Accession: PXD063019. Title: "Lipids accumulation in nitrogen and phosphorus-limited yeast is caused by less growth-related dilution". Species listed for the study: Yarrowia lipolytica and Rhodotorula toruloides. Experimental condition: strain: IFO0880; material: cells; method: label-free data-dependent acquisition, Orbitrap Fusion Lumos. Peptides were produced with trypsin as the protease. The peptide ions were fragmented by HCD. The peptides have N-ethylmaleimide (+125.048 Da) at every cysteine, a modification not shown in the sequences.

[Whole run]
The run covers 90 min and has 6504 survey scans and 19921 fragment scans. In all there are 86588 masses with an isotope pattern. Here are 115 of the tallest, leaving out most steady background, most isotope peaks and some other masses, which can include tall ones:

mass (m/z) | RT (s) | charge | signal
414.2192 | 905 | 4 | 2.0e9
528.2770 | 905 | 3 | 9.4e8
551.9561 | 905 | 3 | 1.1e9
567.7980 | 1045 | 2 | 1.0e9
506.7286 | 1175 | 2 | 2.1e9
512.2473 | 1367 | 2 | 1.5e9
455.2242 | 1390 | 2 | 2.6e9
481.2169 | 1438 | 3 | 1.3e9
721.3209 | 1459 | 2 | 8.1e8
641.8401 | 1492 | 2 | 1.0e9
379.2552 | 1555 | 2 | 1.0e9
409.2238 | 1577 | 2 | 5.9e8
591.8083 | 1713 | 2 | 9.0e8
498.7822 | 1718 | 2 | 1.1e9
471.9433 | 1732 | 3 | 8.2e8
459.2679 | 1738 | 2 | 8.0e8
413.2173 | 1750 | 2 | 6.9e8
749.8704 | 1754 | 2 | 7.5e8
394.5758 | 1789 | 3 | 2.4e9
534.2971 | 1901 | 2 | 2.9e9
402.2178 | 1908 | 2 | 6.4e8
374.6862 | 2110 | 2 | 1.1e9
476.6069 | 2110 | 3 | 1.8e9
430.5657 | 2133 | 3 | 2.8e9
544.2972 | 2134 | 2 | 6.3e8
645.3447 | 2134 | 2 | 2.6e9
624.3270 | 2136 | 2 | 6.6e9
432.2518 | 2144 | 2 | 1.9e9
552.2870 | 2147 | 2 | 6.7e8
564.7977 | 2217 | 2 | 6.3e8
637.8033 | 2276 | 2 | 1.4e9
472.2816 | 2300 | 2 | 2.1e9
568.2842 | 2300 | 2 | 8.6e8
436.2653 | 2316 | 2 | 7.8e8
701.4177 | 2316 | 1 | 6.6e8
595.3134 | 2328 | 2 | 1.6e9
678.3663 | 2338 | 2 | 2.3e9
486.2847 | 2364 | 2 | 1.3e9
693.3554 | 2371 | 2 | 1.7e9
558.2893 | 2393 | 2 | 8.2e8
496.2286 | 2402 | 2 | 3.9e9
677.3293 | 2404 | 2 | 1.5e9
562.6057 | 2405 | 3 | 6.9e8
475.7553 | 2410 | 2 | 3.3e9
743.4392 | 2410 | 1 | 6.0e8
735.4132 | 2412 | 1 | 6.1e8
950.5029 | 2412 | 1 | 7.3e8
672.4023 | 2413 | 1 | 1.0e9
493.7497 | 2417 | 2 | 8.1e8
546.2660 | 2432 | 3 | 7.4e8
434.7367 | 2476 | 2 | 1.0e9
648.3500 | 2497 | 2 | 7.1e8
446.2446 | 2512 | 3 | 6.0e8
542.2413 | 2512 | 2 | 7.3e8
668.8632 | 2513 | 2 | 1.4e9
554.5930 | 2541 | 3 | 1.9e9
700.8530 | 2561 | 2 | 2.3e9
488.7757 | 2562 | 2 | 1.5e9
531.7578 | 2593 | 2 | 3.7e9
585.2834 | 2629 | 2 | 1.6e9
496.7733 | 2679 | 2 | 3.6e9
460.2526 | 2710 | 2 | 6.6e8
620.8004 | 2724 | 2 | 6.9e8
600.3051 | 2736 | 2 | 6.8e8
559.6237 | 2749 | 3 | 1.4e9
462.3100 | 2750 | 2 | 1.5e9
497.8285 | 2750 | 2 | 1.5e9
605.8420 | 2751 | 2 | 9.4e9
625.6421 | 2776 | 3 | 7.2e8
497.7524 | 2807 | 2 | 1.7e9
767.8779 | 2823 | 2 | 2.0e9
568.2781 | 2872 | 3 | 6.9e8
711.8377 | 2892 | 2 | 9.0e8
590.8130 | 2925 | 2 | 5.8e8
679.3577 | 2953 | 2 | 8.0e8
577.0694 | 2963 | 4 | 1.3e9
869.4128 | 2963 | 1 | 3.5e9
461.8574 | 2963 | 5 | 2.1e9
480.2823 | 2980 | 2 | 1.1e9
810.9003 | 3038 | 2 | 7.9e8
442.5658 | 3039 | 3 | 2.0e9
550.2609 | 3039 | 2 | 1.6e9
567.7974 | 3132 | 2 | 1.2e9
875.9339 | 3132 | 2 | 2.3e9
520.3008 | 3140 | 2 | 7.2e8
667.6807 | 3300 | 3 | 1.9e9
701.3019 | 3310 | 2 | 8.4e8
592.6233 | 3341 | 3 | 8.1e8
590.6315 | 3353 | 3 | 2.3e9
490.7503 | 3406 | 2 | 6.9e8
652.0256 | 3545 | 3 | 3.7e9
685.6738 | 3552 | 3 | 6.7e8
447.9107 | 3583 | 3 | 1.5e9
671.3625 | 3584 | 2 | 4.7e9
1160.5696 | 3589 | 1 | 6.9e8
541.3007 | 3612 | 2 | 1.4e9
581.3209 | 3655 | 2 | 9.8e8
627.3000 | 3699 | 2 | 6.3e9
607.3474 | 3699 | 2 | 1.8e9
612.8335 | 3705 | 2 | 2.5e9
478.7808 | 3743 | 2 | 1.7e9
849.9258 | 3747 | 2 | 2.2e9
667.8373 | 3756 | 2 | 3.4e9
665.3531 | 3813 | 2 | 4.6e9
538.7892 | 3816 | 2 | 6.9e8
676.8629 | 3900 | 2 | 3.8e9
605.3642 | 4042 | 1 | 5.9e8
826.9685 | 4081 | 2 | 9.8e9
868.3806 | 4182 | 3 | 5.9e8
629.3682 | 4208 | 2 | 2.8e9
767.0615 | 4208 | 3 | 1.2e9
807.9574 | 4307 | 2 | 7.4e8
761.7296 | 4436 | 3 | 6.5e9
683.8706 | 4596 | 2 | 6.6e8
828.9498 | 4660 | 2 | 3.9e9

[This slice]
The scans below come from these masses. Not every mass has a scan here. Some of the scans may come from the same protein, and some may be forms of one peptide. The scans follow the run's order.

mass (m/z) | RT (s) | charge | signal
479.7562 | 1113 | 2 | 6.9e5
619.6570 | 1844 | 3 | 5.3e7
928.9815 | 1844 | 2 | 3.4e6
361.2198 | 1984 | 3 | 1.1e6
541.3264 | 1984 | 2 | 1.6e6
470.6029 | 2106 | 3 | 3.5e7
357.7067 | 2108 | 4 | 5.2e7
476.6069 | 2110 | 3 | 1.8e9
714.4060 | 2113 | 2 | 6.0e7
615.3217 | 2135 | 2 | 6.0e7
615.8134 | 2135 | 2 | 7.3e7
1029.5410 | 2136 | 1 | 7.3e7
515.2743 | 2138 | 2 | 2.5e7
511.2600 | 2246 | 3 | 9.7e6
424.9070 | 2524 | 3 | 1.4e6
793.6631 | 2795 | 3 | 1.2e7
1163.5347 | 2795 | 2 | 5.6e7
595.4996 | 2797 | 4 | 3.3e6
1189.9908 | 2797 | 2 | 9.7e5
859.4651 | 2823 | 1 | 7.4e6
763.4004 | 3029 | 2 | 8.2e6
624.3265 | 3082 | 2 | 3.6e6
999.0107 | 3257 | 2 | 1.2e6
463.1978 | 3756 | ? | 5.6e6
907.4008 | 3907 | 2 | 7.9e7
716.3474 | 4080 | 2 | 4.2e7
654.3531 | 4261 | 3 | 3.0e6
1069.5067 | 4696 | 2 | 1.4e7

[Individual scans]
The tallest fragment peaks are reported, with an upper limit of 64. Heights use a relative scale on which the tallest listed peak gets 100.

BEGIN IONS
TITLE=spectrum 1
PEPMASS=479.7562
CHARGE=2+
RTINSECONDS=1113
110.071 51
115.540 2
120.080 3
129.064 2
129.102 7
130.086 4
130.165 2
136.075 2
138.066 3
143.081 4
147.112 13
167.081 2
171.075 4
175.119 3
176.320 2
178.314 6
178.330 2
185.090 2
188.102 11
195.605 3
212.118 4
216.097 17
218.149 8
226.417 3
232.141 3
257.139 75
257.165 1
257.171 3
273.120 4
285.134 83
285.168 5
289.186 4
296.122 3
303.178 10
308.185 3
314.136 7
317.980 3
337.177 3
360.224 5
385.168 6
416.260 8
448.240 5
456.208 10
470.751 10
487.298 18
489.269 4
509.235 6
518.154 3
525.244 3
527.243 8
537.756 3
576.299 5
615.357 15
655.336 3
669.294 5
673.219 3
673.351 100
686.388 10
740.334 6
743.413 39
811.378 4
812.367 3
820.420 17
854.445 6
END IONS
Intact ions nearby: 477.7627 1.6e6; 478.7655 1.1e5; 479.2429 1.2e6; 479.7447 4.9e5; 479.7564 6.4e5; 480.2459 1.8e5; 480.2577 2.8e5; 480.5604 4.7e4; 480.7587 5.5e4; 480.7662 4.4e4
Marked peaks:
mz,ion
175.12,y(1) +R
232.14,y(2) +G
303.18,y(3) +A
416.26,y(4) +I
487.30,y(5) +A
615.36,y(6) +Q
308.19,y(6) 2+
686.39,y(7) +A
743.41,y(8) +G
216.10,b(2) +NT
273.12,b(3) +G
285.17,y(3)-H2O
525.24,b(6)-H2O
188.10,a(2)
470.75,parent-H2O 2+
Leading candidate: NTGAQAIAGR
Reliability: 99%
From: Small ribosomal subunit protein uS2 (FGENESH: predicted gene_3.346, A0A061AVR2)

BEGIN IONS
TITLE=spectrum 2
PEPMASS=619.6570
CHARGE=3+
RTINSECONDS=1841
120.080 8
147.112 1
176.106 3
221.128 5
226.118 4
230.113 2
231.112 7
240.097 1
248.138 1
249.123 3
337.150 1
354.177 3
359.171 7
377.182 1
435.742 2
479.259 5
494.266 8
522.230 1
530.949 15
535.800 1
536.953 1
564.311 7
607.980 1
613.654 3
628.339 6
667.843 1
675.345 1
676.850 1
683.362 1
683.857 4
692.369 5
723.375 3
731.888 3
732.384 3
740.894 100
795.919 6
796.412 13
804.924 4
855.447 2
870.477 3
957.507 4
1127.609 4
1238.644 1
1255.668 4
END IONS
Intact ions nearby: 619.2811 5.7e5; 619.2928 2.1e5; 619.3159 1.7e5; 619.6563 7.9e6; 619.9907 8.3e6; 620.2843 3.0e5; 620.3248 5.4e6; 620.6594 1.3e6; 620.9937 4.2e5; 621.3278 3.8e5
Marked peaks:
mz,ion
147.11,y(1) +K
870.48,y(9)
435.74,y(9) 2+
957.51,y(10) +S
479.26,y(10) 2+
535.80,y(11) 2+ +L
1127.61,y(12) +G
564.31,y(12) 2+
1255.67,y(13) +Q
628.34,y(13) 2+
692.37,y(14) 2+ +Q
740.89,y(15) 2+ +P
494.27,y(15) 3+
804.92,y(16) 2+ +Q
536.95,y(16) 3+
855.45,y(17) 2+ +T
249.12,b(2) +FT
377.18,b(3) +Q
1238.64,y(13)-NH3
683.36,y(14)-H2O 2+
683.86,y(14)-NH3 2+
731.89,y(15)-H2O 2+
732.38,y(15)-NH3 2+
795.92,y(16)-H2O 2+
796.41,y(16)-NH3 2+
231.11,b(2)-H2O
359.17,b(3)-H2O
221.13,a(2)
613.65,parent-H2O 3+
226.12,QP internal
230.11,TQ internal
354.18,QPQ internal
120.08,F immonium
Leading candidate: FTQPQQGLSPRPTGGSAK
Reliability: 99%
From: BY PROTMAP: gi|472583799|gb|EMS21423.1| epidermal growth factor receptor substrate 15 [Rhodosporidium toruloides NP11] gi|647402217|emb|CDR48498.1| RHTO0S18e01376g1_1 [Rhodosporidium toruloides] (FGENESH: predicted gene_4.77, A0A0K3CD12)

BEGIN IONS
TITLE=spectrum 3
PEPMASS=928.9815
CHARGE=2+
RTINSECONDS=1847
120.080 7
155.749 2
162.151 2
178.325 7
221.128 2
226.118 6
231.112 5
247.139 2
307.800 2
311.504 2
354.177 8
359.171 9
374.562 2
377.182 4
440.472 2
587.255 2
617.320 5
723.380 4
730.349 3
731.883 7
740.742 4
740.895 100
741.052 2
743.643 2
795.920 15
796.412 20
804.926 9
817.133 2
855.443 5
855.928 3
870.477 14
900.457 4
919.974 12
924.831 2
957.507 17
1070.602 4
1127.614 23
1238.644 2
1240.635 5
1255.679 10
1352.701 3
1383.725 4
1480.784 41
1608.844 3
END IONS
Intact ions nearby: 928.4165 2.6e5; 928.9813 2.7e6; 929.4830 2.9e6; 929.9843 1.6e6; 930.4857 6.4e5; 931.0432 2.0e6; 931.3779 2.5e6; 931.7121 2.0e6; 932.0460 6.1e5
The same neutral mass as scan 2, at another charge and at about the same time. Shared peaks include scan 2's b(3), y(9), y(10), y(12), y(13), y(15) 2+, y(16) 2+ and y(17) 2+.
Marked peaks:
mz,ion
617.32,y(7)
870.48,y(9) +PR
957.51,y(10) +S
1070.60,y(11) +L
1127.61,y(12) +G
1255.68,y(13) +Q
1383.73,y(14) +Q
1480.78,y(15) +P
740.90,y(15) 2+
1608.84,y(16) +Q
804.93,y(16) 2+
855.44,y(17) 2+ +T
377.18,b(3) +FTQ
730.35,b(6) +PQQ
900.46,b(8) +GL
1240.64,b(11) +SPR
855.93,b(17) 2+
1238.64,y(13)-NH3
731.88,y(15)-H2O 2+
795.92,y(16)-H2O 2+
796.41,y(16)-NH3 2+
231.11,b(2)-H2O
359.17,b(3)-H2O
221.13,a(2)
919.97,parent-H2O 2+
226.12,QP internal
354.18,QPQ internal
120.08,F immonium
Leading candidate: FTQPQQGLSPRPTGGSAK
Reliability: 99%
From: BY PROTMAP: gi|472583799|gb|EMS21423.1| epidermal growth factor receptor substrate 15 [Rhodosporidium toruloides NP11] gi|647402217|emb|CDR48498.1| RHTO0S18e01376g1_1 [Rhodosporidium toruloides] (FGENESH: predicted gene_4.77, A0A0K3CD12)

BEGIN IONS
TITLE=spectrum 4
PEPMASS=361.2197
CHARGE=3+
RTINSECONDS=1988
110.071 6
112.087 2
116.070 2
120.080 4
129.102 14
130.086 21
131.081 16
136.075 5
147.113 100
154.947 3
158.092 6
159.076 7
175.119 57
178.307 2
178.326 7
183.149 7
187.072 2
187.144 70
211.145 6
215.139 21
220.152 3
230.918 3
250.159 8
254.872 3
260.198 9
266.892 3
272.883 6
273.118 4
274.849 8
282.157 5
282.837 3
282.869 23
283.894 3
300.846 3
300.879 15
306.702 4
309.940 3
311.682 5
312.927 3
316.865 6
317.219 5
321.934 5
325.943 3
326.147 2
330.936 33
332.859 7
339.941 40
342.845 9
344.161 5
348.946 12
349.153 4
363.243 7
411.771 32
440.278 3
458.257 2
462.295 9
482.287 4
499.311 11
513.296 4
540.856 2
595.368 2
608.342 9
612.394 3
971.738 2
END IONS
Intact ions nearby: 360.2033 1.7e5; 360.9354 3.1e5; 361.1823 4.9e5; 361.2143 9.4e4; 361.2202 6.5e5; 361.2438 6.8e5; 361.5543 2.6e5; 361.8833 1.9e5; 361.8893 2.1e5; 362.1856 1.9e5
Marked peaks:
mz,ion
175.12,y(1) +R
499.31,y(4) +PAR
250.16,y(4) 2+
612.39,y(5) +L
306.70,y(5) 2+
363.24,y(6) 2+ +L
411.77,y(7) 2+ +P
274.85,y(7) 3+
462.30,y(8) 2+ +T
159.08,b(2) +SA
158.09,y(1)-NH3
482.29,y(4)-NH3
595.37,y(5)-NH3
131.08,a(2)
112.09,R-NH3 immonium
Leading candidate: SATPLLPARR
Reliability: 99%
From: BY PROTMAP: gi|472581523|gb|EMS19257.1| glycosyltransferase family 31 protein [Rhodosporidium toruloides NP11] gi|647397024|emb|CDR39791.1| RHTO0S04e09538g1_1 [Rhodosporidium toruloides] (FGENESH: predicted gene_1.388, A0A0K3C773)

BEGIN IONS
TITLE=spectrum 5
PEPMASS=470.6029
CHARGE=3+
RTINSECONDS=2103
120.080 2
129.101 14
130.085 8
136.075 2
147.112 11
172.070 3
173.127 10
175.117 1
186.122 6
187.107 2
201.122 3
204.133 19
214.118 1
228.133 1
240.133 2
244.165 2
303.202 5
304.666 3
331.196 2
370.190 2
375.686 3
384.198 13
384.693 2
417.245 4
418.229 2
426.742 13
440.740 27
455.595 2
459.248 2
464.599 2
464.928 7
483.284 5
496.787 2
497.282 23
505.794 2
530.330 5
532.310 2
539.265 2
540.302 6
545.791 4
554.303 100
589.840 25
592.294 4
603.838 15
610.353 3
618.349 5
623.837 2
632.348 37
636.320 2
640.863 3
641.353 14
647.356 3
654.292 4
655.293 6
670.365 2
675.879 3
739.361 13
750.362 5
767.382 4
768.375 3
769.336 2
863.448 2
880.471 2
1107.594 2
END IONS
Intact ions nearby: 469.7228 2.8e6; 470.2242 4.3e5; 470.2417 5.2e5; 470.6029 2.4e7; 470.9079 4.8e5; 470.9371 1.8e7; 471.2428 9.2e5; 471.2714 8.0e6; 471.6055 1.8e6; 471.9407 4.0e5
Marked peaks:
mz,ion
147.11,y(1) +K
204.13,y(2) +G
303.20,y(3) +V
417.25,y(4) +N
530.33,y(5) +I
767.38,b(7)
384.20,b(7) 2+
880.47,b(8) +I
440.74,b(8) 2+
497.28,b(9) 2+ +I
1107.59,b(10) +N
554.30,b(10) 2+
603.84,b(11) 2+ +V
632.35,b(12) 2+ +G
129.10,y(1)-H2O
130.09,y(1)-NH3
186.12,y(2)-H2O
187.11,y(2)-NH3
618.35,y(12)-H2O 2+
636.32,b(6)-NH3
750.36,b(7)-NH3
375.69,b(7)-NH3 2+
863.45,b(8)-NH3
545.79,b(10)-NH3 2+
623.84,b(12)-NH3 2+
464.60,parent-H2O 3+
464.93,parent-NH3 3+
214.12,VN internal
228.13,NI internal
Leading candidate: RRSD[Dehydrated]GVNIINVGK
Reliability: 50%
Competing matches: RRS[Dehydrated]DGVNIINVGK, probability 40%
Same sequence; the site is what is uncertain.
From: Small ribosomal subunit protein uS2 (FGENESH: predicted gene_3.346, A0A061AVR2)

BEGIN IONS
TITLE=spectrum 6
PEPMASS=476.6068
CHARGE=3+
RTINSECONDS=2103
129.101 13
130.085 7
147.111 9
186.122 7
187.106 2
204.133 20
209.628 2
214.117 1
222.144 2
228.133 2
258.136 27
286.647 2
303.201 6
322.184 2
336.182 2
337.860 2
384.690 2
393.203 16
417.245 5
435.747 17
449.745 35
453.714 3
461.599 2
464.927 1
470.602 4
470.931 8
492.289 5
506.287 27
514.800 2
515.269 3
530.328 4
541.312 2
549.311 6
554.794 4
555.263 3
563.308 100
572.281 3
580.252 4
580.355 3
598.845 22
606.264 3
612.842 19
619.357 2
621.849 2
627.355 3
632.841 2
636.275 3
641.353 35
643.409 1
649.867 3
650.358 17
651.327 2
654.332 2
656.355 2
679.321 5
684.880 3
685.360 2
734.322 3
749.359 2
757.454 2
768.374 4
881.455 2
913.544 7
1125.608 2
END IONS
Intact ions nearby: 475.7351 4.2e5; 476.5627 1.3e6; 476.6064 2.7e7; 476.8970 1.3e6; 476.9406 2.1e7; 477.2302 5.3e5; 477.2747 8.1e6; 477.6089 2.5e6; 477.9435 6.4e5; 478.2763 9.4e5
Marked peaks:
mz,ion
147.11,y(1) +K
204.13,y(2) +G
303.20,y(3) +V
417.25,y(4) +N
530.33,y(5) +I
643.41,y(6) +I
757.45,y(7) +N
913.54,y(9) +GV
515.27,b(4)
258.14,b(4) 2+
286.65,b(5) 2+ +G
336.18,b(6) 2+ +V
393.20,b(7) 2+ +N
449.75,b(8) 2+ +I
506.29,b(9) 2+ +I
1125.61,b(10) +N
563.31,b(10) 2+
612.84,b(11) 2+ +V
641.35,b(12) 2+ +G
129.10,y(1)-H2O
130.09,y(1)-NH3
186.12,y(2)-H2O
187.11,y(2)-NH3
627.36,y(12)-H2O 2+
555.26,b(5)-NH3
654.33,b(6)-NH3
768.37,b(7)-NH3
384.69,b(7)-NH3 2+
881.46,b(8)-NH3
554.79,b(10)-NH3 2+
632.84,b(12)-NH3 2+
470.60,parent-H2O 3+
470.93,parent-NH3 3+
214.12,VN internal
228.13,NI internal
Leading candidate: RRSDGVNIINVGK
Reliability: 99%
From: Small ribosomal subunit protein uS2 (FGENESH: predicted gene_3.346, A0A061AVR2)

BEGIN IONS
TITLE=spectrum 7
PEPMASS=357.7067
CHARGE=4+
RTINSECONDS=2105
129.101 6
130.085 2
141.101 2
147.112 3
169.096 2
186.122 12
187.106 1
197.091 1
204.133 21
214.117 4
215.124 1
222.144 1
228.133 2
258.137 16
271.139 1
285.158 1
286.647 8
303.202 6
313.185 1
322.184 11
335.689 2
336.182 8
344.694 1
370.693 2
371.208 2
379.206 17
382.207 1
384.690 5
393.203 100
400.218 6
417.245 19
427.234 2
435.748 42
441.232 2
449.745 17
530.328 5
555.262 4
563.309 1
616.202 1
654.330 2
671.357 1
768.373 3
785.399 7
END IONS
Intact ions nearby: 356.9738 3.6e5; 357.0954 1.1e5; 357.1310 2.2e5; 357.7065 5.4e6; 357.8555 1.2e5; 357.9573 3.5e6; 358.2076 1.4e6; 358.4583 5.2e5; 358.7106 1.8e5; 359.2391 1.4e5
The same neutral mass as scan 6, in a different charge state and at about the same time. Recurring here: that scan's b(7) 2+, b(8) 2+, b(10) 2+, y(1), y(2), y(3), y(4) and y(5).
Marked peaks:
mz,ion
147.11,y(1) +K
204.13,y(2) +G
303.20,y(3) +V
417.25,y(4) +N
530.33,y(5) +I
258.14,b(4) 2+
286.65,b(5) 2+ +G
671.36,b(6) +V
336.18,b(6) 2+
785.40,b(7) +N
393.20,b(7) 2+
449.75,b(8) 2+ +I
563.31,b(10) 2+ +IN
129.10,y(1)-H2O
130.09,y(1)-NH3
186.12,y(2)-H2O
187.11,y(2)-NH3
400.22,y(4)-NH3
555.26,b(5)-NH3
654.33,b(6)-NH3
768.37,b(7)-NH3
384.69,b(7)-NH3 2+
441.23,b(8)-NH3 2+
214.12,VN internal
228.13,NI internal
271.14,GVN internal
Leading candidate: RRSDGVNIINVGK
Reliability: 99%
From: Small ribosomal subunit protein uS2 (FGENESH: predicted gene_3.346, A0A061AVR2)

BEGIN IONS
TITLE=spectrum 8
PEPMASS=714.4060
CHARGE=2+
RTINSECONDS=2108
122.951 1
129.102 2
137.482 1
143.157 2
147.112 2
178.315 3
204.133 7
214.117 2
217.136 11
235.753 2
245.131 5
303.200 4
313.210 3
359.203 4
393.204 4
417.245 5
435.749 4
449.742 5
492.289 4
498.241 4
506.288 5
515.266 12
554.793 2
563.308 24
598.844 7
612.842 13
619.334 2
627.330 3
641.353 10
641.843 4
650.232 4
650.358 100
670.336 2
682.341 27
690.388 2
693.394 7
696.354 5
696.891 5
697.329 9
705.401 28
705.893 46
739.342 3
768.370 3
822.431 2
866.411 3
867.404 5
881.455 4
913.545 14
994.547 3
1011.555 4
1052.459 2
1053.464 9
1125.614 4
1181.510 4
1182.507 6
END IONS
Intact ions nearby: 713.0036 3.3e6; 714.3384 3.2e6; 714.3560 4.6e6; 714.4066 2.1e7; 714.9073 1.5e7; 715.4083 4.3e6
The same neutral mass as scan 7, at another charge and at about the same time. Shared peaks include that scan's b(7) 2+, b(8) 2+, b(10) 2+, y(1), y(2), y(3) and y(4).
Marked peaks:
mz,ion
147.11,y(1) +K
204.13,y(2) +G
303.20,y(3) +V
417.25,y(4) +N
913.55,y(9)
313.21,b(2) +RR
515.27,b(4) +SD
393.20,b(7) 2+ +GVN
449.74,b(8) 2+ +I
1011.56,b(9) +I
506.29,b(9) 2+
1125.61,b(10) +N
563.31,b(10) 2+
612.84,b(11) 2+ +V
641.35,b(12) 2+ +G
129.10,y(1)-H2O
498.24,b(4)-NH3
768.37,b(7)-NH3
881.46,b(8)-NH3
994.55,b(9)-NH3
554.79,b(10)-NH3 2+
705.40,parent-H2O 2+
705.89,parent-NH3 2+
214.12,VN internal
Leading candidate: RRSDGVNIINVGK
Reliability: 99%
From: Small ribosomal subunit protein uS2 (FGENESH: predicted gene_3.346, A0A061AVR2)

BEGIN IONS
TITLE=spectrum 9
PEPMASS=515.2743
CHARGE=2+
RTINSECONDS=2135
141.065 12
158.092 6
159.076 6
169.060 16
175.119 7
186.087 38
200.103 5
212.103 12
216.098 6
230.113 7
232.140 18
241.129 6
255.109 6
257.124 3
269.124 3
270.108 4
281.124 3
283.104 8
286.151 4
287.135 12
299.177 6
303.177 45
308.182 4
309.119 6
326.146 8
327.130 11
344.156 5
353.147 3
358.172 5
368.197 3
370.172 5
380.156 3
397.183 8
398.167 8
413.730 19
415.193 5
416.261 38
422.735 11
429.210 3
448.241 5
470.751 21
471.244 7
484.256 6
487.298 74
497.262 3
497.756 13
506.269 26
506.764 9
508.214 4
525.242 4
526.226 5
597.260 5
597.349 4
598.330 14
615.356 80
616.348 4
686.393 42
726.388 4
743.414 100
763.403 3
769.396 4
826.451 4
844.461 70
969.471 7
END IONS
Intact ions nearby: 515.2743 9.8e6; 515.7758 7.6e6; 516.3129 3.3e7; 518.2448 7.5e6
Against scan 1, this peptide measures about 71.04 Da heavier. Recurring here: scan 1's y(2), y(3), y(4), y(5), y(6), y(6) 2+, y(7) and y(8). Moved by the same mass: scan 1's b(2) to 287.14 (b(3) here), b(3) to 344.16 (b(4) here).
Marked peaks:
mz,ion
175.12,y(1) +R
232.14,y(2) +G
303.18,y(3) +A
416.26,y(4) +I
487.30,y(5) +A
615.36,y(6) +Q
308.18,y(6) 2+
686.39,y(7) +A
743.41,y(8) +G
844.46,y(9) +T
422.74,y(9) 2+
186.09,b(2) +AN
287.14,b(3) +T
344.16,b(4) +G
415.19,b(5) +A
286.15,y(3)-NH3
598.33,y(6)-NH3
726.39,y(8)-NH3
826.45,y(9)-H2O
413.73,y(9)-H2O 2+
470.75,y(10)-H2O 2+
471.24,y(10)-NH3 2+
169.06,b(2)-NH3
269.12,b(3)-H2O
270.11,b(3)-NH3
326.15,b(4)-H2O
327.13,b(4)-NH3
397.18,b(5)-H2O
398.17,b(5)-NH3
525.24,b(6)-H2O
526.23,b(6)-NH3
597.26,b(7)-NH3
158.09,a(2)
506.27,parent-H2O 2+
506.76,parent-NH3 2+
141.07,TG-H2O internal
159.08,TG internal
200.10,AQ internal
212.10,TGA-H2O internal
216.10,NT internal
230.11,TGA internal
257.12,GAQ internal
358.17,TGAQ internal
Leading candidate: ANTGAQAIAGR
Reliability: 99%
From: Small ribosomal subunit protein uS2 (FGENESH: predicted gene_3.346, A0A061AVR2)

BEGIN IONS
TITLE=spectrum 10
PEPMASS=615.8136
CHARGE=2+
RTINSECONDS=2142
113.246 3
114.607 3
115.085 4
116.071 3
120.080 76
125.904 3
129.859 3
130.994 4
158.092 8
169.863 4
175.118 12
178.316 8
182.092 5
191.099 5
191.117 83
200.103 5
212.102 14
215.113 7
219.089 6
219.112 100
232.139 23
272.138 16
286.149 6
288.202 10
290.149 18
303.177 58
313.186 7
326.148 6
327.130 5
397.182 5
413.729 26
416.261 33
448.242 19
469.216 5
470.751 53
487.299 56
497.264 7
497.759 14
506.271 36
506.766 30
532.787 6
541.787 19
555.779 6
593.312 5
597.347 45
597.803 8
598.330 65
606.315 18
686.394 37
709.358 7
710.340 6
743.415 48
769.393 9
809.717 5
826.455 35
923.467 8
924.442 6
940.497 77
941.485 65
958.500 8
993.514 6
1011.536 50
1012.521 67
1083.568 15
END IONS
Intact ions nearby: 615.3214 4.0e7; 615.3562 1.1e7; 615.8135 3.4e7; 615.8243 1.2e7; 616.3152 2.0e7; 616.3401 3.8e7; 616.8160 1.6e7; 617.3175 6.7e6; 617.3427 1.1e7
Relative to scan 9, the neutral mass is about 201.08 Da heavier. Recurring here: that scan's y(1), y(2), y(3), y(4), y(5), y(7) and y(8).
Marked peaks:
mz,ion
175.12,y(1) +R
232.14,y(2) +G
303.18,y(3) +A
416.26,y(4) +I
487.30,y(5) +A
686.39,y(7) +AQ
743.42,y(8) +G
941.49,y(10) +N[Ammonia-loss]T
1012.52,y(11) +A
506.77,y(11) 2+
1083.57,y(12) +A
219.11,b(2) +FA
290.15,b(3) +A
158.09,y(1)-NH3
215.11,y(2)-NH3
286.15,y(3)-NH3
598.33,y(6)-NH3
826.46,y(9)-H2O
413.73,y(9)-H2O 2+
923.47,y(10)-H2O
924.44,y(10)-NH3
497.76,y(11)-H2O 2+
272.14,b(3)-H2O
191.12,a(2)
200.10,AQ internal
313.19,QAI internal
327.13,AN[Ammonia-loss]TG internal
120.08,F immonium
Leading candidate: FAAN[Ammonia-loss]TGAQAIAGR
Reliability: 75%
From: Small ribosomal subunit protein uS2 (FGENESH: predicted gene_3.346, A0A061AVR2), if the peptide is right

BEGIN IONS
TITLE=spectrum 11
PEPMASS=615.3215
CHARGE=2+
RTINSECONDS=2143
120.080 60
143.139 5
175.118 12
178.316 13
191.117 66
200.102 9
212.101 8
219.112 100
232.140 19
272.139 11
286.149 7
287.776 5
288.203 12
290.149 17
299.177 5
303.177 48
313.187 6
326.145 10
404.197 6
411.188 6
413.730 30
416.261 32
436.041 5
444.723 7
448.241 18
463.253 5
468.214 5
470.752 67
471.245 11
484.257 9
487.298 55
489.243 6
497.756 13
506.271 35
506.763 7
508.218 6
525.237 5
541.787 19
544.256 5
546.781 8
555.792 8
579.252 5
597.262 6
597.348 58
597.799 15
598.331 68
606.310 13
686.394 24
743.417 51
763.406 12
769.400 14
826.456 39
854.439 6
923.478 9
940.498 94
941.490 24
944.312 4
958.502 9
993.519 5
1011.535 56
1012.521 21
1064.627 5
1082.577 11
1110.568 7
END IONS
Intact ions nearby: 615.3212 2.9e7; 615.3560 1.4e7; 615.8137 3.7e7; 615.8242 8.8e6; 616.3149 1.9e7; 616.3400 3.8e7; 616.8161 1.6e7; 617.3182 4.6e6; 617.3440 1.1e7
Against scan 9, this peptide measures about 200.09 Da heavier. The peaks in common include that scan's y(1), y(2), y(3), y(4), y(5), y(7) and y(8). Moved by the same mass: scan 9's b(4) to 544.26 (b(6) here).
Marked peaks:
mz,ion
175.12,y(1) +R
232.14,y(2) +G
303.18,y(3) +A
416.26,y(4) +I
487.30,y(5) +A
686.39,y(7) +AQ
743.42,y(8) +G
826.46,y(9) +T[Dehydrated]
413.73,y(9) 2+
940.50,y(10) +N
470.75,y(10) 2+
1011.54,y(11) +A
506.27,y(11) 2+
1082.58,y(12) +A
541.79,y(12) 2+
219.11,b(2) +FA
290.15,b(3) +A
404.20,b(4) +N
544.26,b(6) +T[Dehydrated]G
286.15,y(3)-NH3
598.33,y(6)-NH3
923.48,y(10)-NH3
993.52,y(11)-H2O
497.76,y(11)-NH3 2+
272.14,b(3)-H2O
191.12,a(2)
606.31,parent-H2O 2+
200.10,AQ internal
212.10,T[Dehydrated]GA internal
313.19,QAI internal
326.15,ANT[Dehydrated]G internal
120.08,F immonium
Leading candidate: FAANT[Dehydrated]GAQAIAGR
Reliability: 90%
From: Small ribosomal subunit protein uS2 (FGENESH: predicted gene_3.346, A0A061AVR2)

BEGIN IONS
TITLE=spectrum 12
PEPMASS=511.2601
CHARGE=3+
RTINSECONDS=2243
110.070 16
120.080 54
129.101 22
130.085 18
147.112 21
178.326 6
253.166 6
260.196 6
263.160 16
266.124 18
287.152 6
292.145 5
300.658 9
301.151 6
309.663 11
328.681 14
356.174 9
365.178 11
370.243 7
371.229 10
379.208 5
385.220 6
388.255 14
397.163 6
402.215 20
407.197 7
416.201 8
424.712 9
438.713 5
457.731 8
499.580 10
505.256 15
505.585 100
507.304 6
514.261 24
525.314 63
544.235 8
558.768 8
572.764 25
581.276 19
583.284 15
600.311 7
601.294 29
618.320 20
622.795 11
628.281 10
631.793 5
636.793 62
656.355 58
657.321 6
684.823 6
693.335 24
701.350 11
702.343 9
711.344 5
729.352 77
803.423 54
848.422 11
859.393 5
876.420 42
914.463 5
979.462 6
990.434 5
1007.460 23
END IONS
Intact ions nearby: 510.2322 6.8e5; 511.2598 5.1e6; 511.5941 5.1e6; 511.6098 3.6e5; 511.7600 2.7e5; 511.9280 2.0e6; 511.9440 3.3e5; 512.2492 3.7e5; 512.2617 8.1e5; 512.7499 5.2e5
Marked peaks:
mz,ion
147.11,y(1) +K
260.20,y(2) +L
388.26,y(3) +Q
525.31,y(4) +H
263.16,y(4) 2+
656.36,y(5) +M
328.68,y(5) 2+
803.42,y(6) +F
402.22,y(6) 2+
631.79,y(10) 2+
385.22,b(3) +LRD
514.26,b(4) +E
601.29,b(5) +S
301.15,b(5) 2+
729.35,b(6) +Q
365.18,b(6) 2+
876.42,b(7) +F
438.71,b(7) 2+
1007.46,b(8) +M
572.76,b(9) 2+ +H
636.79,b(10) 2+ +Q
693.34,b(11) 2+ +L
129.10,y(1)-H2O
130.09,y(1)-NH3
370.24,y(3)-H2O
371.23,y(3)-NH3
507.30,y(4)-H2O
914.46,y(7)-NH3
457.73,y(7)-NH3 2+
622.80,y(10)-H2O 2+
253.17,b(2)-NH3
583.28,b(5)-H2O
292.15,b(5)-H2O 2+
711.34,b(6)-H2O
356.17,b(6)-H2O 2+
859.39,b(7)-NH3
990.43,b(8)-NH3
628.28,b(10)-NH3 2+
684.82,b(11)-NH3 2+
848.42,a(7)
979.46,a(8)
505.26,parent-H2O 3+
505.59,parent-NH3 3+
266.12,HQ internal
379.21,HQL internal
397.16,MHQ internal
544.24,QFMH internal
110.07,H immonium
120.08,F immonium
Leading candidate: LRDESQFMHQLK
Reliability: 99%
From: RHTO0S09e07338g1_1 (RHTO0S_09e07338g, A0A061B596)

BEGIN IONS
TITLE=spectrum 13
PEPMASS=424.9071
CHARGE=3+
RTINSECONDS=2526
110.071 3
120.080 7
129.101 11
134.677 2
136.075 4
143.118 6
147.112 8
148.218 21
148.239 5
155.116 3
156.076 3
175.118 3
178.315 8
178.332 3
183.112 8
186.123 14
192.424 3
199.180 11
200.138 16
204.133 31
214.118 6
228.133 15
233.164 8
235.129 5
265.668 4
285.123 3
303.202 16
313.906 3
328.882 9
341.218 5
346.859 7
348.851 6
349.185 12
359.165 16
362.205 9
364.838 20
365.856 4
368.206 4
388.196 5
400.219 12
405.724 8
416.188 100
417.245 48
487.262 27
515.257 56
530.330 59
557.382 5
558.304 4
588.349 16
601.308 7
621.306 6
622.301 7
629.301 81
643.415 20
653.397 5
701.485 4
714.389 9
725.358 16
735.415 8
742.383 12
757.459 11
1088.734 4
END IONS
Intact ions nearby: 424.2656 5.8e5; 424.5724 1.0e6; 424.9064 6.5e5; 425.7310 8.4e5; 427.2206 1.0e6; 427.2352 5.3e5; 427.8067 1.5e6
Marked peaks:
mz,ion
147.11,y(1) +K
204.13,y(2) +G
303.20,y(3) +V
417.25,y(4) +N
530.33,y(5) +I
265.67,y(5) 2+
643.42,y(6) +I
757.46,y(7) +N
558.30,y(11) 2+
359.17,b(3) +RSD
416.19,b(4) +G
515.26,b(5) +V
629.30,b(6) +N
742.38,b(7) +I
129.10,y(1)-H2O
186.12,y(2)-H2O
400.22,y(4)-NH3
725.36,b(7)-NH3
388.20,a(4)
487.26,a(5)
601.31,a(6)
714.39,a(7)
200.14,NI-CO internal
214.12,VN internal
228.13,NI internal
341.22,NII internal
Leading candidate: RSDGVNIINVGK via the M+1 peak
Reliability: 99%
From: Small ribosomal subunit protein uS2 (FGENESH: predicted gene_3.346, A0A061AVR2)

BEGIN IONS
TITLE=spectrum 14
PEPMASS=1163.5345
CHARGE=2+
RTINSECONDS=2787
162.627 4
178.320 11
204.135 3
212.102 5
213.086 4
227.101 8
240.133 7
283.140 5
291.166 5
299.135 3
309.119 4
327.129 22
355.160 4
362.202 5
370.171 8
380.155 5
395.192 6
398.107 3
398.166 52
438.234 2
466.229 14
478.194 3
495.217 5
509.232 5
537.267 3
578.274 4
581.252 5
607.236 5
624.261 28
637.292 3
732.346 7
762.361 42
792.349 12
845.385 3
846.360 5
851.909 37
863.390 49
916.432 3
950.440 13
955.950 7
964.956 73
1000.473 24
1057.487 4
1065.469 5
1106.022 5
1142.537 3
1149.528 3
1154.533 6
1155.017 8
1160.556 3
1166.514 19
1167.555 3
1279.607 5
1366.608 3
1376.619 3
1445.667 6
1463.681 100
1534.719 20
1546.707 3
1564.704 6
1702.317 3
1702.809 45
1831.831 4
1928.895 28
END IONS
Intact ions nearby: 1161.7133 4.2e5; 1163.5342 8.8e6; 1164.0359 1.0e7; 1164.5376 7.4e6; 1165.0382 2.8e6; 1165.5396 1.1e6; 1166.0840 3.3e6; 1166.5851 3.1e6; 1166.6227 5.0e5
Marked peaks:
mz,ion
204.14,y(2) +GK
291.17,y(3) +S
362.20,y(4) +A
578.27,y(6) +TD
762.36,y(8) +PS
950.44,y(10) +ST
1065.47,y(11) +D
1166.51,y(12) +T
1279.61,y(13) +I
732.35,y(15) 2+ +PS
1534.72,y(16) +A
1702.81,y(18) +PA
851.91,y(18) 2+
1831.83,y(19) +E
916.43,y(19) 2+
1928.90,y(20) +P
964.96,y(20) 2+
1000.47,y(21) 2+ +A
1057.49,y(22) 2+ +N
1106.02,y(23) 2+ +P
213.09,b(2) +DP
327.13,b(3) +N
398.17,b(4) +A
495.22,b(5) +P
624.26,b(6) +E
792.35,b(8) +PA
863.39,b(9) +A
1160.56,b(12) +PSI
1376.62,b(14) +TD
1463.68,b(15) +S
1564.70,b(16) +T
955.95,y(20)-H2O 2+
309.12,b(3)-H2O
380.16,b(4)-H2O
478.19,b(5)-NH3
607.24,b(6)-NH3
845.39,b(9)-H2O
846.36,b(9)-NH3
1142.54,b(12)-H2O
1445.67,b(15)-H2O
1546.71,b(16)-H2O
299.14,a(3)
370.17,a(4)
1154.53,parent-H2O 2+
1155.02,parent-NH3 2+
212.10,PN internal
227.10,PE internal
240.13,PAA internal
283.14,PNA internal
395.19,APEP internal
466.23,PEPAA internal
509.23,PNAPE internal
Leading candidate: DPNAPEPAAPSITDSTPSTDASGK
Reliability: 99%
From: BY PROTMAP: gi|342320437|gb|EGU12377.1| Transducin family protein/WD-40 repeat family protein [Rhodotorula glutinis ATCC 204091] (FGENESH: predicted gene_7.357, A0A0K3CLM5)

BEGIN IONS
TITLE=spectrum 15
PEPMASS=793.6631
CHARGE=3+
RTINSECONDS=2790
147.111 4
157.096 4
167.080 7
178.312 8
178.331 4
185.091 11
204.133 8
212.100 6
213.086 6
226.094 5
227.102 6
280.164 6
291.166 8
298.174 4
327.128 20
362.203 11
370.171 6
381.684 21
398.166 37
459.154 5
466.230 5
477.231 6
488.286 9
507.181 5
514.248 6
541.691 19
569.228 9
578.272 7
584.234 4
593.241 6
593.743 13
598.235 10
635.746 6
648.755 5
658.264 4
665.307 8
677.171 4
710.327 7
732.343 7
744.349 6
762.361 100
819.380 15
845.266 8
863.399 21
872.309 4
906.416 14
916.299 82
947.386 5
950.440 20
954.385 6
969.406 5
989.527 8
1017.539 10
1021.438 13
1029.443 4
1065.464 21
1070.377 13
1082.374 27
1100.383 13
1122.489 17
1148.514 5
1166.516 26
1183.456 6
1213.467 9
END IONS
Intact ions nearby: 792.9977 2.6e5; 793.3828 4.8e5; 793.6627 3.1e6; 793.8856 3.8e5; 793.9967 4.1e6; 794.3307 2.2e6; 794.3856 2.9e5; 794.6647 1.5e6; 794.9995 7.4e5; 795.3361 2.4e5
Compared with scan 14, this peptide measures about 52.91 Da heavier. Recurring here: scan 14's y(3), y(4), y(6), y(8), y(10), y(11), y(12) and y(15) 2+. Moved by the same mass: scan 14's b(6) to 677.17, b(8) to 845.27, b(9) to 916.30, b(12) to 1213.47.
Marked peaks:
mz,ion
147.11,y(1) +K
204.13,y(2) +G
291.17,y(3) +S
362.20,y(4) +A
477.23,y(5) +D
578.27,y(6) +T
665.31,y(7) +S
762.36,y(8) +P
381.68,y(8) 2+
863.40,y(9) +T
950.44,y(10) +S
1065.46,y(11) +D
1166.52,y(12) +T
732.34,y(15) 2+ +PSI
213.09,b(2) +DP
327.13,b(3) +N
398.17,b(4) +A
677.17,b(6) +PE[Cation:Fe]
845.27,b(8) +PA
916.30,b(9) +A
1100.38,b(11) +PS
1213.47,b(12) +I
744.35,y(8)-H2O
1148.51,y(12)-H2O
1082.37,b(11)-H2O
185.09,a(2)
370.17,a(4)
212.10,PN internal
280.16,PSI-H2O internal
298.17,PSI internal
514.25,PSITD internal
Leading candidate: DPNAPEPAAPSITDSTPSTDASGK + an iron(III) ion in place of three protons (+52.911 Da) (site open)
Reliability: 90%
From: BY PROTMAP: gi|342320437|gb|EGU12377.1| Transducin family protein/WD-40 repeat family protein [Rhodotorula glutinis ATCC 204091] (FGENESH: predicted gene_7.357, A0A0K3CLM5)

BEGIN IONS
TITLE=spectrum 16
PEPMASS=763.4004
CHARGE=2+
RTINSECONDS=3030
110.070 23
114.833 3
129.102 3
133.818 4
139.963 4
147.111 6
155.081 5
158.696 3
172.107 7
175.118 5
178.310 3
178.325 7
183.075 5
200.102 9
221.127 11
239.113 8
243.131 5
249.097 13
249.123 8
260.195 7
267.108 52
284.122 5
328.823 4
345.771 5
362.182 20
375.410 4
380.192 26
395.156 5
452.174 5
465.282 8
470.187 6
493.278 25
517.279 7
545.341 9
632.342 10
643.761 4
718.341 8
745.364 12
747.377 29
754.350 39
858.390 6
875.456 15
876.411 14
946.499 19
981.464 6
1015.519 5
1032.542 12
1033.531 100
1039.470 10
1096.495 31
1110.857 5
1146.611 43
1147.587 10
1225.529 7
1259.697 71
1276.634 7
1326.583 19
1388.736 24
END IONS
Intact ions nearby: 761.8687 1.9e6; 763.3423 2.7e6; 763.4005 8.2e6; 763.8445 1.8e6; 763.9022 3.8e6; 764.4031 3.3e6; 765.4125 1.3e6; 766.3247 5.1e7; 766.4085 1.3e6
Marked peaks:
mz,ion
175.12,y(1) +R
545.34,y(5)
875.46,y(8) +QSD
946.50,y(9) +A
1033.53,y(10) +S
1146.61,y(11) +I
1259.70,y(12) +L
1388.74,y(13) +E
267.11,b(2) +HE
380.19,b(3) +L
493.28,b(4) +I
981.46,b(9)
1015.52,y(10)-H2O
249.10,b(2)-H2O
362.18,b(3)-H2O
239.11,a(2)
465.28,a(4)
110.07,H immonium
Leading candidate: HELISAQSDLSGLR
Reliability: 99%
From: BY PROTMAP: gi|472583799|gb|EMS21423.1| epidermal growth factor receptor substrate 15 [Rhodosporidium toruloides NP11] gi|647402217|emb|CDR48498.1| RHTO0S18e01376g1_1 [Rhodosporidium toruloides] (FGENESH: predicted gene_4.77, A0A0K3CD12)
Another precursor seems to contribute: QATEGYEDGWELK (2+, m/z 763.34): y(1) 147.11, b(2) 200.10, y(2) 260.20, y(5) 632.34, y(7) 876.41, y(8) 1039.47, y(9) 1096.50, y(11) 1326.58

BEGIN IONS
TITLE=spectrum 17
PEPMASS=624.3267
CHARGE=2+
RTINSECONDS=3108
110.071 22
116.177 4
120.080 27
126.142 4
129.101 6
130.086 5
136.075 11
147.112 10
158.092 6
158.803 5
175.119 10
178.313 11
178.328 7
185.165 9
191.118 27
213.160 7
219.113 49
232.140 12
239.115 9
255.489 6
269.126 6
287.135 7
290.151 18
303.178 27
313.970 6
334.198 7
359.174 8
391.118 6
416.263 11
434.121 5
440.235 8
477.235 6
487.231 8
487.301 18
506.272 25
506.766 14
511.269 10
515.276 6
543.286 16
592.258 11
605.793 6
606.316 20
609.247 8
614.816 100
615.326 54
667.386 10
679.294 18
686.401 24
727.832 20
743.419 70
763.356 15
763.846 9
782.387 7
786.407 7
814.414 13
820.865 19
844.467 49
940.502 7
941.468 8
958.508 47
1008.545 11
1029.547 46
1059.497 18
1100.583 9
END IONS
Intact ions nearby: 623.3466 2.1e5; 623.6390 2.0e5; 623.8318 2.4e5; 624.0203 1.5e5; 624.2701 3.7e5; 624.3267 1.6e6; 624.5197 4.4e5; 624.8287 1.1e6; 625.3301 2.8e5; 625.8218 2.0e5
Against scan 11, this peptide measures about 18.01 Da heavier. Recurring here: that scan's b(3), y(1), y(2), y(3), y(4), y(5), y(7) and y(8). Moved by the same mass, divided by the ion's charge: scan 11's y(9) to 844.47, y(10) to 958.51, y(11) to 1029.55, y(11) 2+ to 515.28, y(12) to 1100.58.
Marked peaks:
mz,ion
175.12,y(1) +R
232.14,y(2) +G
303.18,y(3) +A
416.26,y(4) +I
487.30,y(5) +A
686.40,y(7) +AQ
743.42,y(8) +G
844.47,y(9) +T
958.51,y(10) +N
1029.55,y(11) +A
515.28,y(11) 2+
1100.58,y(12) +A
219.11,b(2) +FA
290.15,b(3) +A
158.09,y(1)-NH3
940.50,y(10)-H2O
506.27,y(11)-H2O 2+
506.77,y(11)-NH3 2+
487.23,b(5)-H2O
191.12,a(2)
615.33,parent-H2O 2+
269.13,ANT-H2O internal
287.14,ANT internal
120.08,F immonium
Leading candidate: FAANTGAQAIAGR
Reliability: 99%
From: Small ribosomal subunit protein uS2 (FGENESH: predicted gene_3.346, A0A061AVR2)

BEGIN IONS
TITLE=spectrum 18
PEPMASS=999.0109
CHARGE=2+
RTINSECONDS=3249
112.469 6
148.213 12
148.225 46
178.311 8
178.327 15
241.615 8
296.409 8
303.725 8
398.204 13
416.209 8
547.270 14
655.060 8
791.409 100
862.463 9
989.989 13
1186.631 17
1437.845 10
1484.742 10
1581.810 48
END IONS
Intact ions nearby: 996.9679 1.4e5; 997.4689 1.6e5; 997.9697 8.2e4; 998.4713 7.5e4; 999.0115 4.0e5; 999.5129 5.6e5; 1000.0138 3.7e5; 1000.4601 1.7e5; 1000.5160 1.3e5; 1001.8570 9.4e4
Marked peaks:
mz,ion
547.27,y(5)
1186.63,y(11)
1484.74,y(14) +PSN
1581.81,y(15) +P
791.41,y(15) 2+
416.21,b(4)
398.20,b(4)-H2O
Leading candidate: QSSLPPSNPNLTTISPTDK
Reliability: 90%
From: BY PROTMAP: gi|472583799|gb|EMS21423.1| epidermal growth factor receptor substrate 15 [Rhodosporidium toruloides NP11] gi|647402217|emb|CDR48498.1| RHTO0S18e01376g1_1 [Rhodosporidium toruloides] (FGENESH: predicted gene_4.77, A0A0K3CD12)

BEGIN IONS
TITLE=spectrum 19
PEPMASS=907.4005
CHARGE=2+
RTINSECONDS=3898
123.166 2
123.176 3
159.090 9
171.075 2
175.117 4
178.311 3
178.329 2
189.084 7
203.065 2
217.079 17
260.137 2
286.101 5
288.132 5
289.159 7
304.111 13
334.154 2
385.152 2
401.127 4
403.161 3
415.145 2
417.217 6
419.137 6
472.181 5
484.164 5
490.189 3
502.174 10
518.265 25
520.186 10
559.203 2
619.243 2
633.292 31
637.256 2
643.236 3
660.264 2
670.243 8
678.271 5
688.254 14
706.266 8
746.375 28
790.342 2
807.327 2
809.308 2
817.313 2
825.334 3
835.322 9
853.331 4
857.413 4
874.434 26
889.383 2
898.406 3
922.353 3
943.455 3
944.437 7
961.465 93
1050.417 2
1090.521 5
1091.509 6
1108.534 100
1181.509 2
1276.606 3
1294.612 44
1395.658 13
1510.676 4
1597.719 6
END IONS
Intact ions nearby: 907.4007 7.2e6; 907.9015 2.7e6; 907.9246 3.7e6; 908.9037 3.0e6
Marked peaks:
mz,ion
175.12,y(1) +R
289.16,y(2) +N
417.22,y(3) +Q
518.27,y(4) +T
633.29,y(5) +D
746.38,y(6) +L
874.43,y(7) +Q
961.47,y(8) +S
1108.53,y(9) +F
1294.61,y(10) +W
1395.66,y(11) +T
1510.68,y(12) +D
1597.72,y(13) +S
217.08,b(2) +SE
304.11,b(3) +S
419.14,b(4) +D
520.19,b(5) +T
706.27,b(6) +W
853.33,b(7) +F
1181.51,b(10) +SQL
857.41,y(7)-NH3
943.46,y(8)-H2O
944.44,y(8)-NH3
1090.52,y(9)-H2O
1091.51,y(9)-NH3
1276.61,y(10)-H2O
286.10,b(3)-H2O
401.13,b(4)-H2O
502.17,b(5)-H2O
688.25,b(6)-H2O
835.32,b(7)-H2O
922.35,b(8)-H2O
1050.42,b(9)-H2O
189.08,a(2)
678.27,a(6)
825.33,a(7)
203.07,SD internal
260.14,TW-CO internal
288.13,TW internal
334.15,WF internal
403.16,DTW internal
490.19,SDTW internal
159.09,W immonium
Leading candidate: SESDTWFSQLDTQNR
Reliability: 99%
From: BY PROTMAP: gi|472583799|gb|EMS21423.1| epidermal growth factor receptor substrate 15 [Rhodosporidium toruloides NP11] gi|647402217|emb|CDR48498.1| RHTO0S18e01376g1_1 [Rhodosporidium toruloides] (FGENESH: predicted gene_4.77, A0A0K3CD12)

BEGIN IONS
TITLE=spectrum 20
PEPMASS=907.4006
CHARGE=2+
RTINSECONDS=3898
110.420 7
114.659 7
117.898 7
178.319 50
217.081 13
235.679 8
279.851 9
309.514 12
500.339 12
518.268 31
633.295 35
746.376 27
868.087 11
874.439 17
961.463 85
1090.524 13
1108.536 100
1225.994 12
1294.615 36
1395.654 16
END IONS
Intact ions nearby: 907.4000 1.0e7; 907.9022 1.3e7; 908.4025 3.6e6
Same precursor as scan 19 and at about the same time. Recurring here: scan 19's y(4), y(5), y(6), y(7), y(8), y(9), y(10) and y(11).
Marked peaks:
mz,ion
518.27,y(4)
633.30,y(5) +D
746.38,y(6) +L
874.44,y(7) +Q
961.46,y(8) +S
1108.54,y(9) +F
1294.62,y(10) +W
1395.65,y(11) +T
217.08,b(2) +SE
1090.52,y(9)-H2O
Leading candidate: SESDTWFSQLDTQNR
Reliability: 99%
From: BY PROTMAP: gi|472583799|gb|EMS21423.1| epidermal growth factor receptor substrate 15 [Rhodosporidium toruloides NP11] gi|647402217|emb|CDR48498.1| RHTO0S18e01376g1_1 [Rhodosporidium toruloides] (FGENESH: predicted gene_4.77, A0A0K3CD12)

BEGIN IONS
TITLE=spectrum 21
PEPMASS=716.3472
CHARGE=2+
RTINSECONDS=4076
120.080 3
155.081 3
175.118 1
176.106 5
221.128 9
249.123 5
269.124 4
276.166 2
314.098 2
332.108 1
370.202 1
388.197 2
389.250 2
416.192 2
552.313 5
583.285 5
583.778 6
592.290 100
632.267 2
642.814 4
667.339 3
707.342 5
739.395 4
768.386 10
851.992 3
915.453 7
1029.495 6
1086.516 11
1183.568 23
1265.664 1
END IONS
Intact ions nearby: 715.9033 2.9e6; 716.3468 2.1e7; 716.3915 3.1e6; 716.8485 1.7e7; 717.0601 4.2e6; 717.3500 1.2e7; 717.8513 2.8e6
Marked peaks:
mz,ion
175.12,y(1) +R
276.17,y(2) +T
389.25,y(3) +I
552.31,y(4) +Y
667.34,y(5) +N[Deamidated]
768.39,y(6) +T
915.45,y(7) +F
1029.50,y(8) +N
1086.52,y(9) +G
1183.57,y(10) +P
592.29,y(10) 2+
642.81,y(11) 2+ +T
249.12,b(2) +FT
583.29,y(10)-H2O 2+
583.78,y(10)-NH3 2+
221.13,a(2)
707.34,parent-H2O 2+
155.08,PG internal
269.12,PGN internal
416.19,PGNF internal
632.27,PGNFTN[Deamidated] internal
120.08,F immonium
Leading candidate: FTPGNFTN[Deamidated]YITR
Reliability: 99%
From: Small ribosomal subunit protein uS2 (FGENESH: predicted gene_3.346, A0A061AVR2)

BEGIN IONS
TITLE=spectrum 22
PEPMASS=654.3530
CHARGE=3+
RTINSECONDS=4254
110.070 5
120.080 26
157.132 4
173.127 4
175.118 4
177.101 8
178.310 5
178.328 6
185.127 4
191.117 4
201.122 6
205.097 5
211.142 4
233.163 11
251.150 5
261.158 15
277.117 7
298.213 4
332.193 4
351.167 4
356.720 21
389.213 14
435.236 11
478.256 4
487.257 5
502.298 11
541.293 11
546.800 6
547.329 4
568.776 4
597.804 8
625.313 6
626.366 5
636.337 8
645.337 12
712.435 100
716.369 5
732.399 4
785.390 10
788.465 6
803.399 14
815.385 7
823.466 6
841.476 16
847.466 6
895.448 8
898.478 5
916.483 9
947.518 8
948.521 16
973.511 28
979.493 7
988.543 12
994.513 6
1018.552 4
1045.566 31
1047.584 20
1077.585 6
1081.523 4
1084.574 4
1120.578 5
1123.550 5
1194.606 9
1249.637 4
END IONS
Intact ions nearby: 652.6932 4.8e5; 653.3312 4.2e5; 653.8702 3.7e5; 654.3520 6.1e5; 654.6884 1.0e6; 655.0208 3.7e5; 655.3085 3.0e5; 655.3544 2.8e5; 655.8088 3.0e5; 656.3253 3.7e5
Marked peaks:
mz,ion
332.19,y(3) +GQK
389.21,y(4) +G
502.30,y(5) +I
712.44,y(7) +PL
356.72,y(7) 2+
841.48,y(8) +E
988.54,y(9) +F
1045.57,y(10) +G
435.24,b(4)
716.37,b(7) +PPS
803.40,b(8) +S
916.48,b(9) +L
973.51,b(10) +G
487.26,b(10) 2+
1120.58,b(11) +F
625.31,b(12) 2+ +E
823.47,y(8)-H2O
785.39,b(8)-H2O
898.48,b(9)-H2O
478.26,b(10)-H2O 2+
173.13,SL-CO internal
177.10,GF-CO internal
201.12,SL internal
205.10,GF internal
211.14,LP internal
251.15,HL internal
277.12,FE internal
110.07,H immonium
120.08,F immonium
Leading candidate: SPHLPPSSLGFEPLIGGQK
Reliability: 99%
From: BY PROTMAP: gi|472581523|gb|EMS19257.1| glycosyltransferase family 31 protein [Rhodosporidium toruloides NP11] gi|647397024|emb|CDR39791.1| RHTO0S04e09538g1_1 [Rhodosporidium toruloides] (FGENESH: predicted gene_1.388, A0A0K3C773)

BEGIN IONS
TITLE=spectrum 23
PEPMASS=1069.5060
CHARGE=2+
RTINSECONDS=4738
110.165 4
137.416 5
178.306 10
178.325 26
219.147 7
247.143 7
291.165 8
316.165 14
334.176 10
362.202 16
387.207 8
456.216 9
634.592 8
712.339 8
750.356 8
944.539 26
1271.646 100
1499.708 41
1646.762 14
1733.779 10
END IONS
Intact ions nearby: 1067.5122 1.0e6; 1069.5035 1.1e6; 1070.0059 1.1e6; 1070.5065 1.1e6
Marked peaks:
mz,ion
291.17,y(3) +GSK
362.20,y(4) +A
944.54,y(10)
1271.65,y(13) +PDD
1499.71,y(14) +C
750.36,y(14) 2+
1646.76,y(15) +F
247.14,b(2) +VF
334.18,b(3) +S
316.17,b(3)-H2O
387.21,b(4)-H2O
219.15,a(2)
Leading candidate: VFSASFCPDDPTTLAVAGSK
Reliability: 90%
From: BY PROTMAP: gi|342320437|gb|EGU12377.1| Transducin family protein/WD-40 repeat family protein [Rhodotorula glutinis ATCC 204091] (FGENESH: predicted gene_7.357, A0A0K3CLM5)

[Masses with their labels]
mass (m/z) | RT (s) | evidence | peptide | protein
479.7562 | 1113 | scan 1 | NTGAQAIAGR | Small ribosomal subunit protein uS2 (A0A061AVR2)
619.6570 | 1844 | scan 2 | FTQPQQGLSPRPTGGSAK | BY PROTMAP: gi|472583799|gb|EMS21423.1| epidermal growth factor receptor substrate 15 [Rhodosporidium toruloides NP11] gi|647402217|emb|CDR48498.1| RHTO0S18e01376g1_1 [Rhodosporidium toruloides] (A0A0K3CD12)
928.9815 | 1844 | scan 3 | FTQPQQGLSPRPTGGSAK | BY PROTMAP: gi|472583799|gb|EMS21423.1| epidermal growth factor receptor substrate 15 [Rhodosporidium toruloides NP11] gi|647402217|emb|CDR48498.1| RHTO0S18e01376g1_1 [Rhodosporidium toruloides] (A0A0K3CD12)
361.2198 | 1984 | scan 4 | SATPLLPARR | BY PROTMAP: gi|472581523|gb|EMS19257.1| glycosyltransferase family 31 protein [Rhodosporidium toruloides NP11] gi|647397024|emb|CDR39791.1| RHTO0S04e09538g1_1 [Rhodosporidium toruloides] (A0A0K3C773)
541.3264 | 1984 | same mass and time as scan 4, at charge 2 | SATPLLPARR | BY PROTMAP: gi|472581523|gb|EMS19257.1| glycosyltransferase family 31 protein [Rhodosporidium toruloides NP11] gi|647397024|emb|CDR39791.1| RHTO0S04e09538g1_1 [Rhodosporidium toruloides] (A0A0K3C773)
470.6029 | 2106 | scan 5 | RRSD[Dehydrated]GVNIINVGK (site uncertain) | Small ribosomal subunit protein uS2 (A0A061AVR2)
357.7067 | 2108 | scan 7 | RRSDGVNIINVGK | Small ribosomal subunit protein uS2 (A0A061AVR2)
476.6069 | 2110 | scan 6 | RRSDGVNIINVGK | Small ribosomal subunit protein uS2 (A0A061AVR2)
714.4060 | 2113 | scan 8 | RRSDGVNIINVGK | Small ribosomal subunit protein uS2 (A0A061AVR2)
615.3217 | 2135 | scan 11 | FAANT[Dehydrated]GAQAIAGR | Small ribosomal subunit protein uS2 (A0A061AVR2)
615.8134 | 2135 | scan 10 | FAAN[Ammonia-loss]TGAQAIAGR (uncertain) | Small ribosomal subunit protein uS2 (A0A061AVR2), if the peptide is right
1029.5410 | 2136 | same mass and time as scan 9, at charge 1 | ANTGAQAIAGR | Small ribosomal subunit protein uS2 (A0A061AVR2)
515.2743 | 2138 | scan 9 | ANTGAQAIAGR | Small ribosomal subunit protein uS2 (A0A061AVR2)
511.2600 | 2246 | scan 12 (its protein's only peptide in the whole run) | LRDESQFMHQLK | RHTO0S09e07338g1_1 (A0A061B596) (rests on one peptide)
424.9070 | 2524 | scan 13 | RSDGVNIINVGK via the M+1 peak | Small ribosomal subunit protein uS2 (A0A061AVR2)
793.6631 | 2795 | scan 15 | DPNAPEPAAPSITDSTPSTDASGK + an iron(III) ion in place of three protons (+52.911 Da) (site open) | BY PROTMAP: gi|342320437|gb|EGU12377.1| Transducin family protein/WD-40 repeat family protein [Rhodotorula glutinis ATCC 204091] (A0A0K3CLM5)
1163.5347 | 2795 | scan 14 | DPNAPEPAAPSITDSTPSTDASGK | BY PROTMAP: gi|342320437|gb|EGU12377.1| Transducin family protein/WD-40 repeat family protein [Rhodotorula glutinis ATCC 204091] (A0A0K3CLM5)
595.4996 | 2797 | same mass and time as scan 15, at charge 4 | DPNAPEPAAPSITDSTPSTDASGK with an iron(III) ion in place of three protons (+52.911 Da); the site is not settled | BY PROTMAP: gi|342320437|gb|EGU12377.1| Transducin family protein/WD-40 repeat family protein [Rhodotorula glutinis ATCC 204091] (A0A0K3CLM5)
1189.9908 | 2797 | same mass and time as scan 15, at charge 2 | DPNAPEPAAPSITDSTPSTDASGK + an iron(III) ion in place of three protons (+52.911 Da) (site open) | BY PROTMAP: gi|342320437|gb|EGU12377.1| Transducin family protein/WD-40 repeat family protein [Rhodotorula glutinis ATCC 204091] (A0A0K3CLM5)
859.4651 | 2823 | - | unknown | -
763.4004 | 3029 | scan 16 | HELISAQSDLSGLR | BY PROTMAP: gi|472583799|gb|EMS21423.1| epidermal growth factor receptor substrate 15 [Rhodosporidium toruloides NP11] gi|647402217|emb|CDR48498.1| RHTO0S18e01376g1_1 [Rhodosporidium toruloides] (A0A0K3CD12)
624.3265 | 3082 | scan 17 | FAANTGAQAIAGR | Small ribosomal subunit protein uS2 (A0A061AVR2)
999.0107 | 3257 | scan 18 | QSSLPPSNPNLTTISPTDK | BY PROTMAP: gi|472583799|gb|EMS21423.1| epidermal growth factor receptor substrate 15 [Rhodosporidium toruloides NP11] gi|647402217|emb|CDR48498.1| RHTO0S18e01376g1_1 [Rhodosporidium toruloides] (A0A0K3CD12)
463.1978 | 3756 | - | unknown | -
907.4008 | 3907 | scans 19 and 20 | SESDTWFSQLDTQNR | BY PROTMAP: gi|472583799|gb|EMS21423.1| epidermal growth factor receptor substrate 15 [Rhodosporidium toruloides NP11] gi|647402217|emb|CDR48498.1| RHTO0S18e01376g1_1 [Rhodosporidium toruloides] (A0A0K3CD12)
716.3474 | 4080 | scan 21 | FTPGNFTN[Deamidated]YITR | Small ribosomal subunit protein uS2 (A0A061AVR2)
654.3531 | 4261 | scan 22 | SPHLPPSSLGFEPLIGGQK | BY PROTMAP: gi|472581523|gb|EMS19257.1| glycosyltransferase family 31 protein [Rhodosporidium toruloides NP11] gi|647397024|emb|CDR39791.1| RHTO0S04e09538g1_1 [Rhodosporidium toruloides] (A0A0K3C773)
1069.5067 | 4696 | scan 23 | VFSASFCPDDPTTLAVAGSK | BY PROTMAP: gi|342320437|gb|EGU12377.1| Transducin family protein/WD-40 repeat family protein [Rhodotorula glutinis ATCC 204091] (A0A0K3CLM5)

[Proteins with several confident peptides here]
- Scans 1, 5, 6, 7, 8, 9, 11, 13, 17 and 21: 6 peptides of Small ribosomal subunit protein uS2 (FGENESH: predicted gene_3.346, A0A061AVR2). These scans cover residues 43-55 and 92-116 of its 293 residues. Scan 10 may belong here too.
- Scans 2, 3, 16, 18, 19 and 20: 4 peptides of BY PROTMAP: gi|472583799|gb|EMS21423.1| epidermal growth factor receptor substrate 15 [Rhodosporidium toruloides NP11] gi|647402217|emb|CDR48498.1| RHTO0S18e01376g1_1 [Rhodosporidium toruloides] (FGENESH: predicted gene_4.77, A0A0K3CD12). These scans cover residues 150-168, 303-317, 620-633 and 773-790 of its 1438 residues.
- Scans 4 and 22: 2 peptides of BY PROTMAP: gi|472581523|gb|EMS19257.1| glycosyltransferase family 31 protein [Rhodosporidium toruloides NP11] gi|647397024|emb|CDR39791.1| RHTO0S04e09538g1_1 [Rhodosporidium toruloides] (FGENESH: predicted gene_1.388, A0A0K3C773). These scans cover residues 14-32 and 118-127 of its 578 residues.
- Scans 14, 15 and 23: 2 peptides of BY PROTMAP: gi|342320437|gb|EGU12377.1| Transducin family protein/WD-40 repeat family protein [Rhodotorula glutinis ATCC 204091] (FGENESH: predicted gene_7.357, A0A0K3CLM5). These scans cover residues 653-676 and 893-912 of its 964 residues.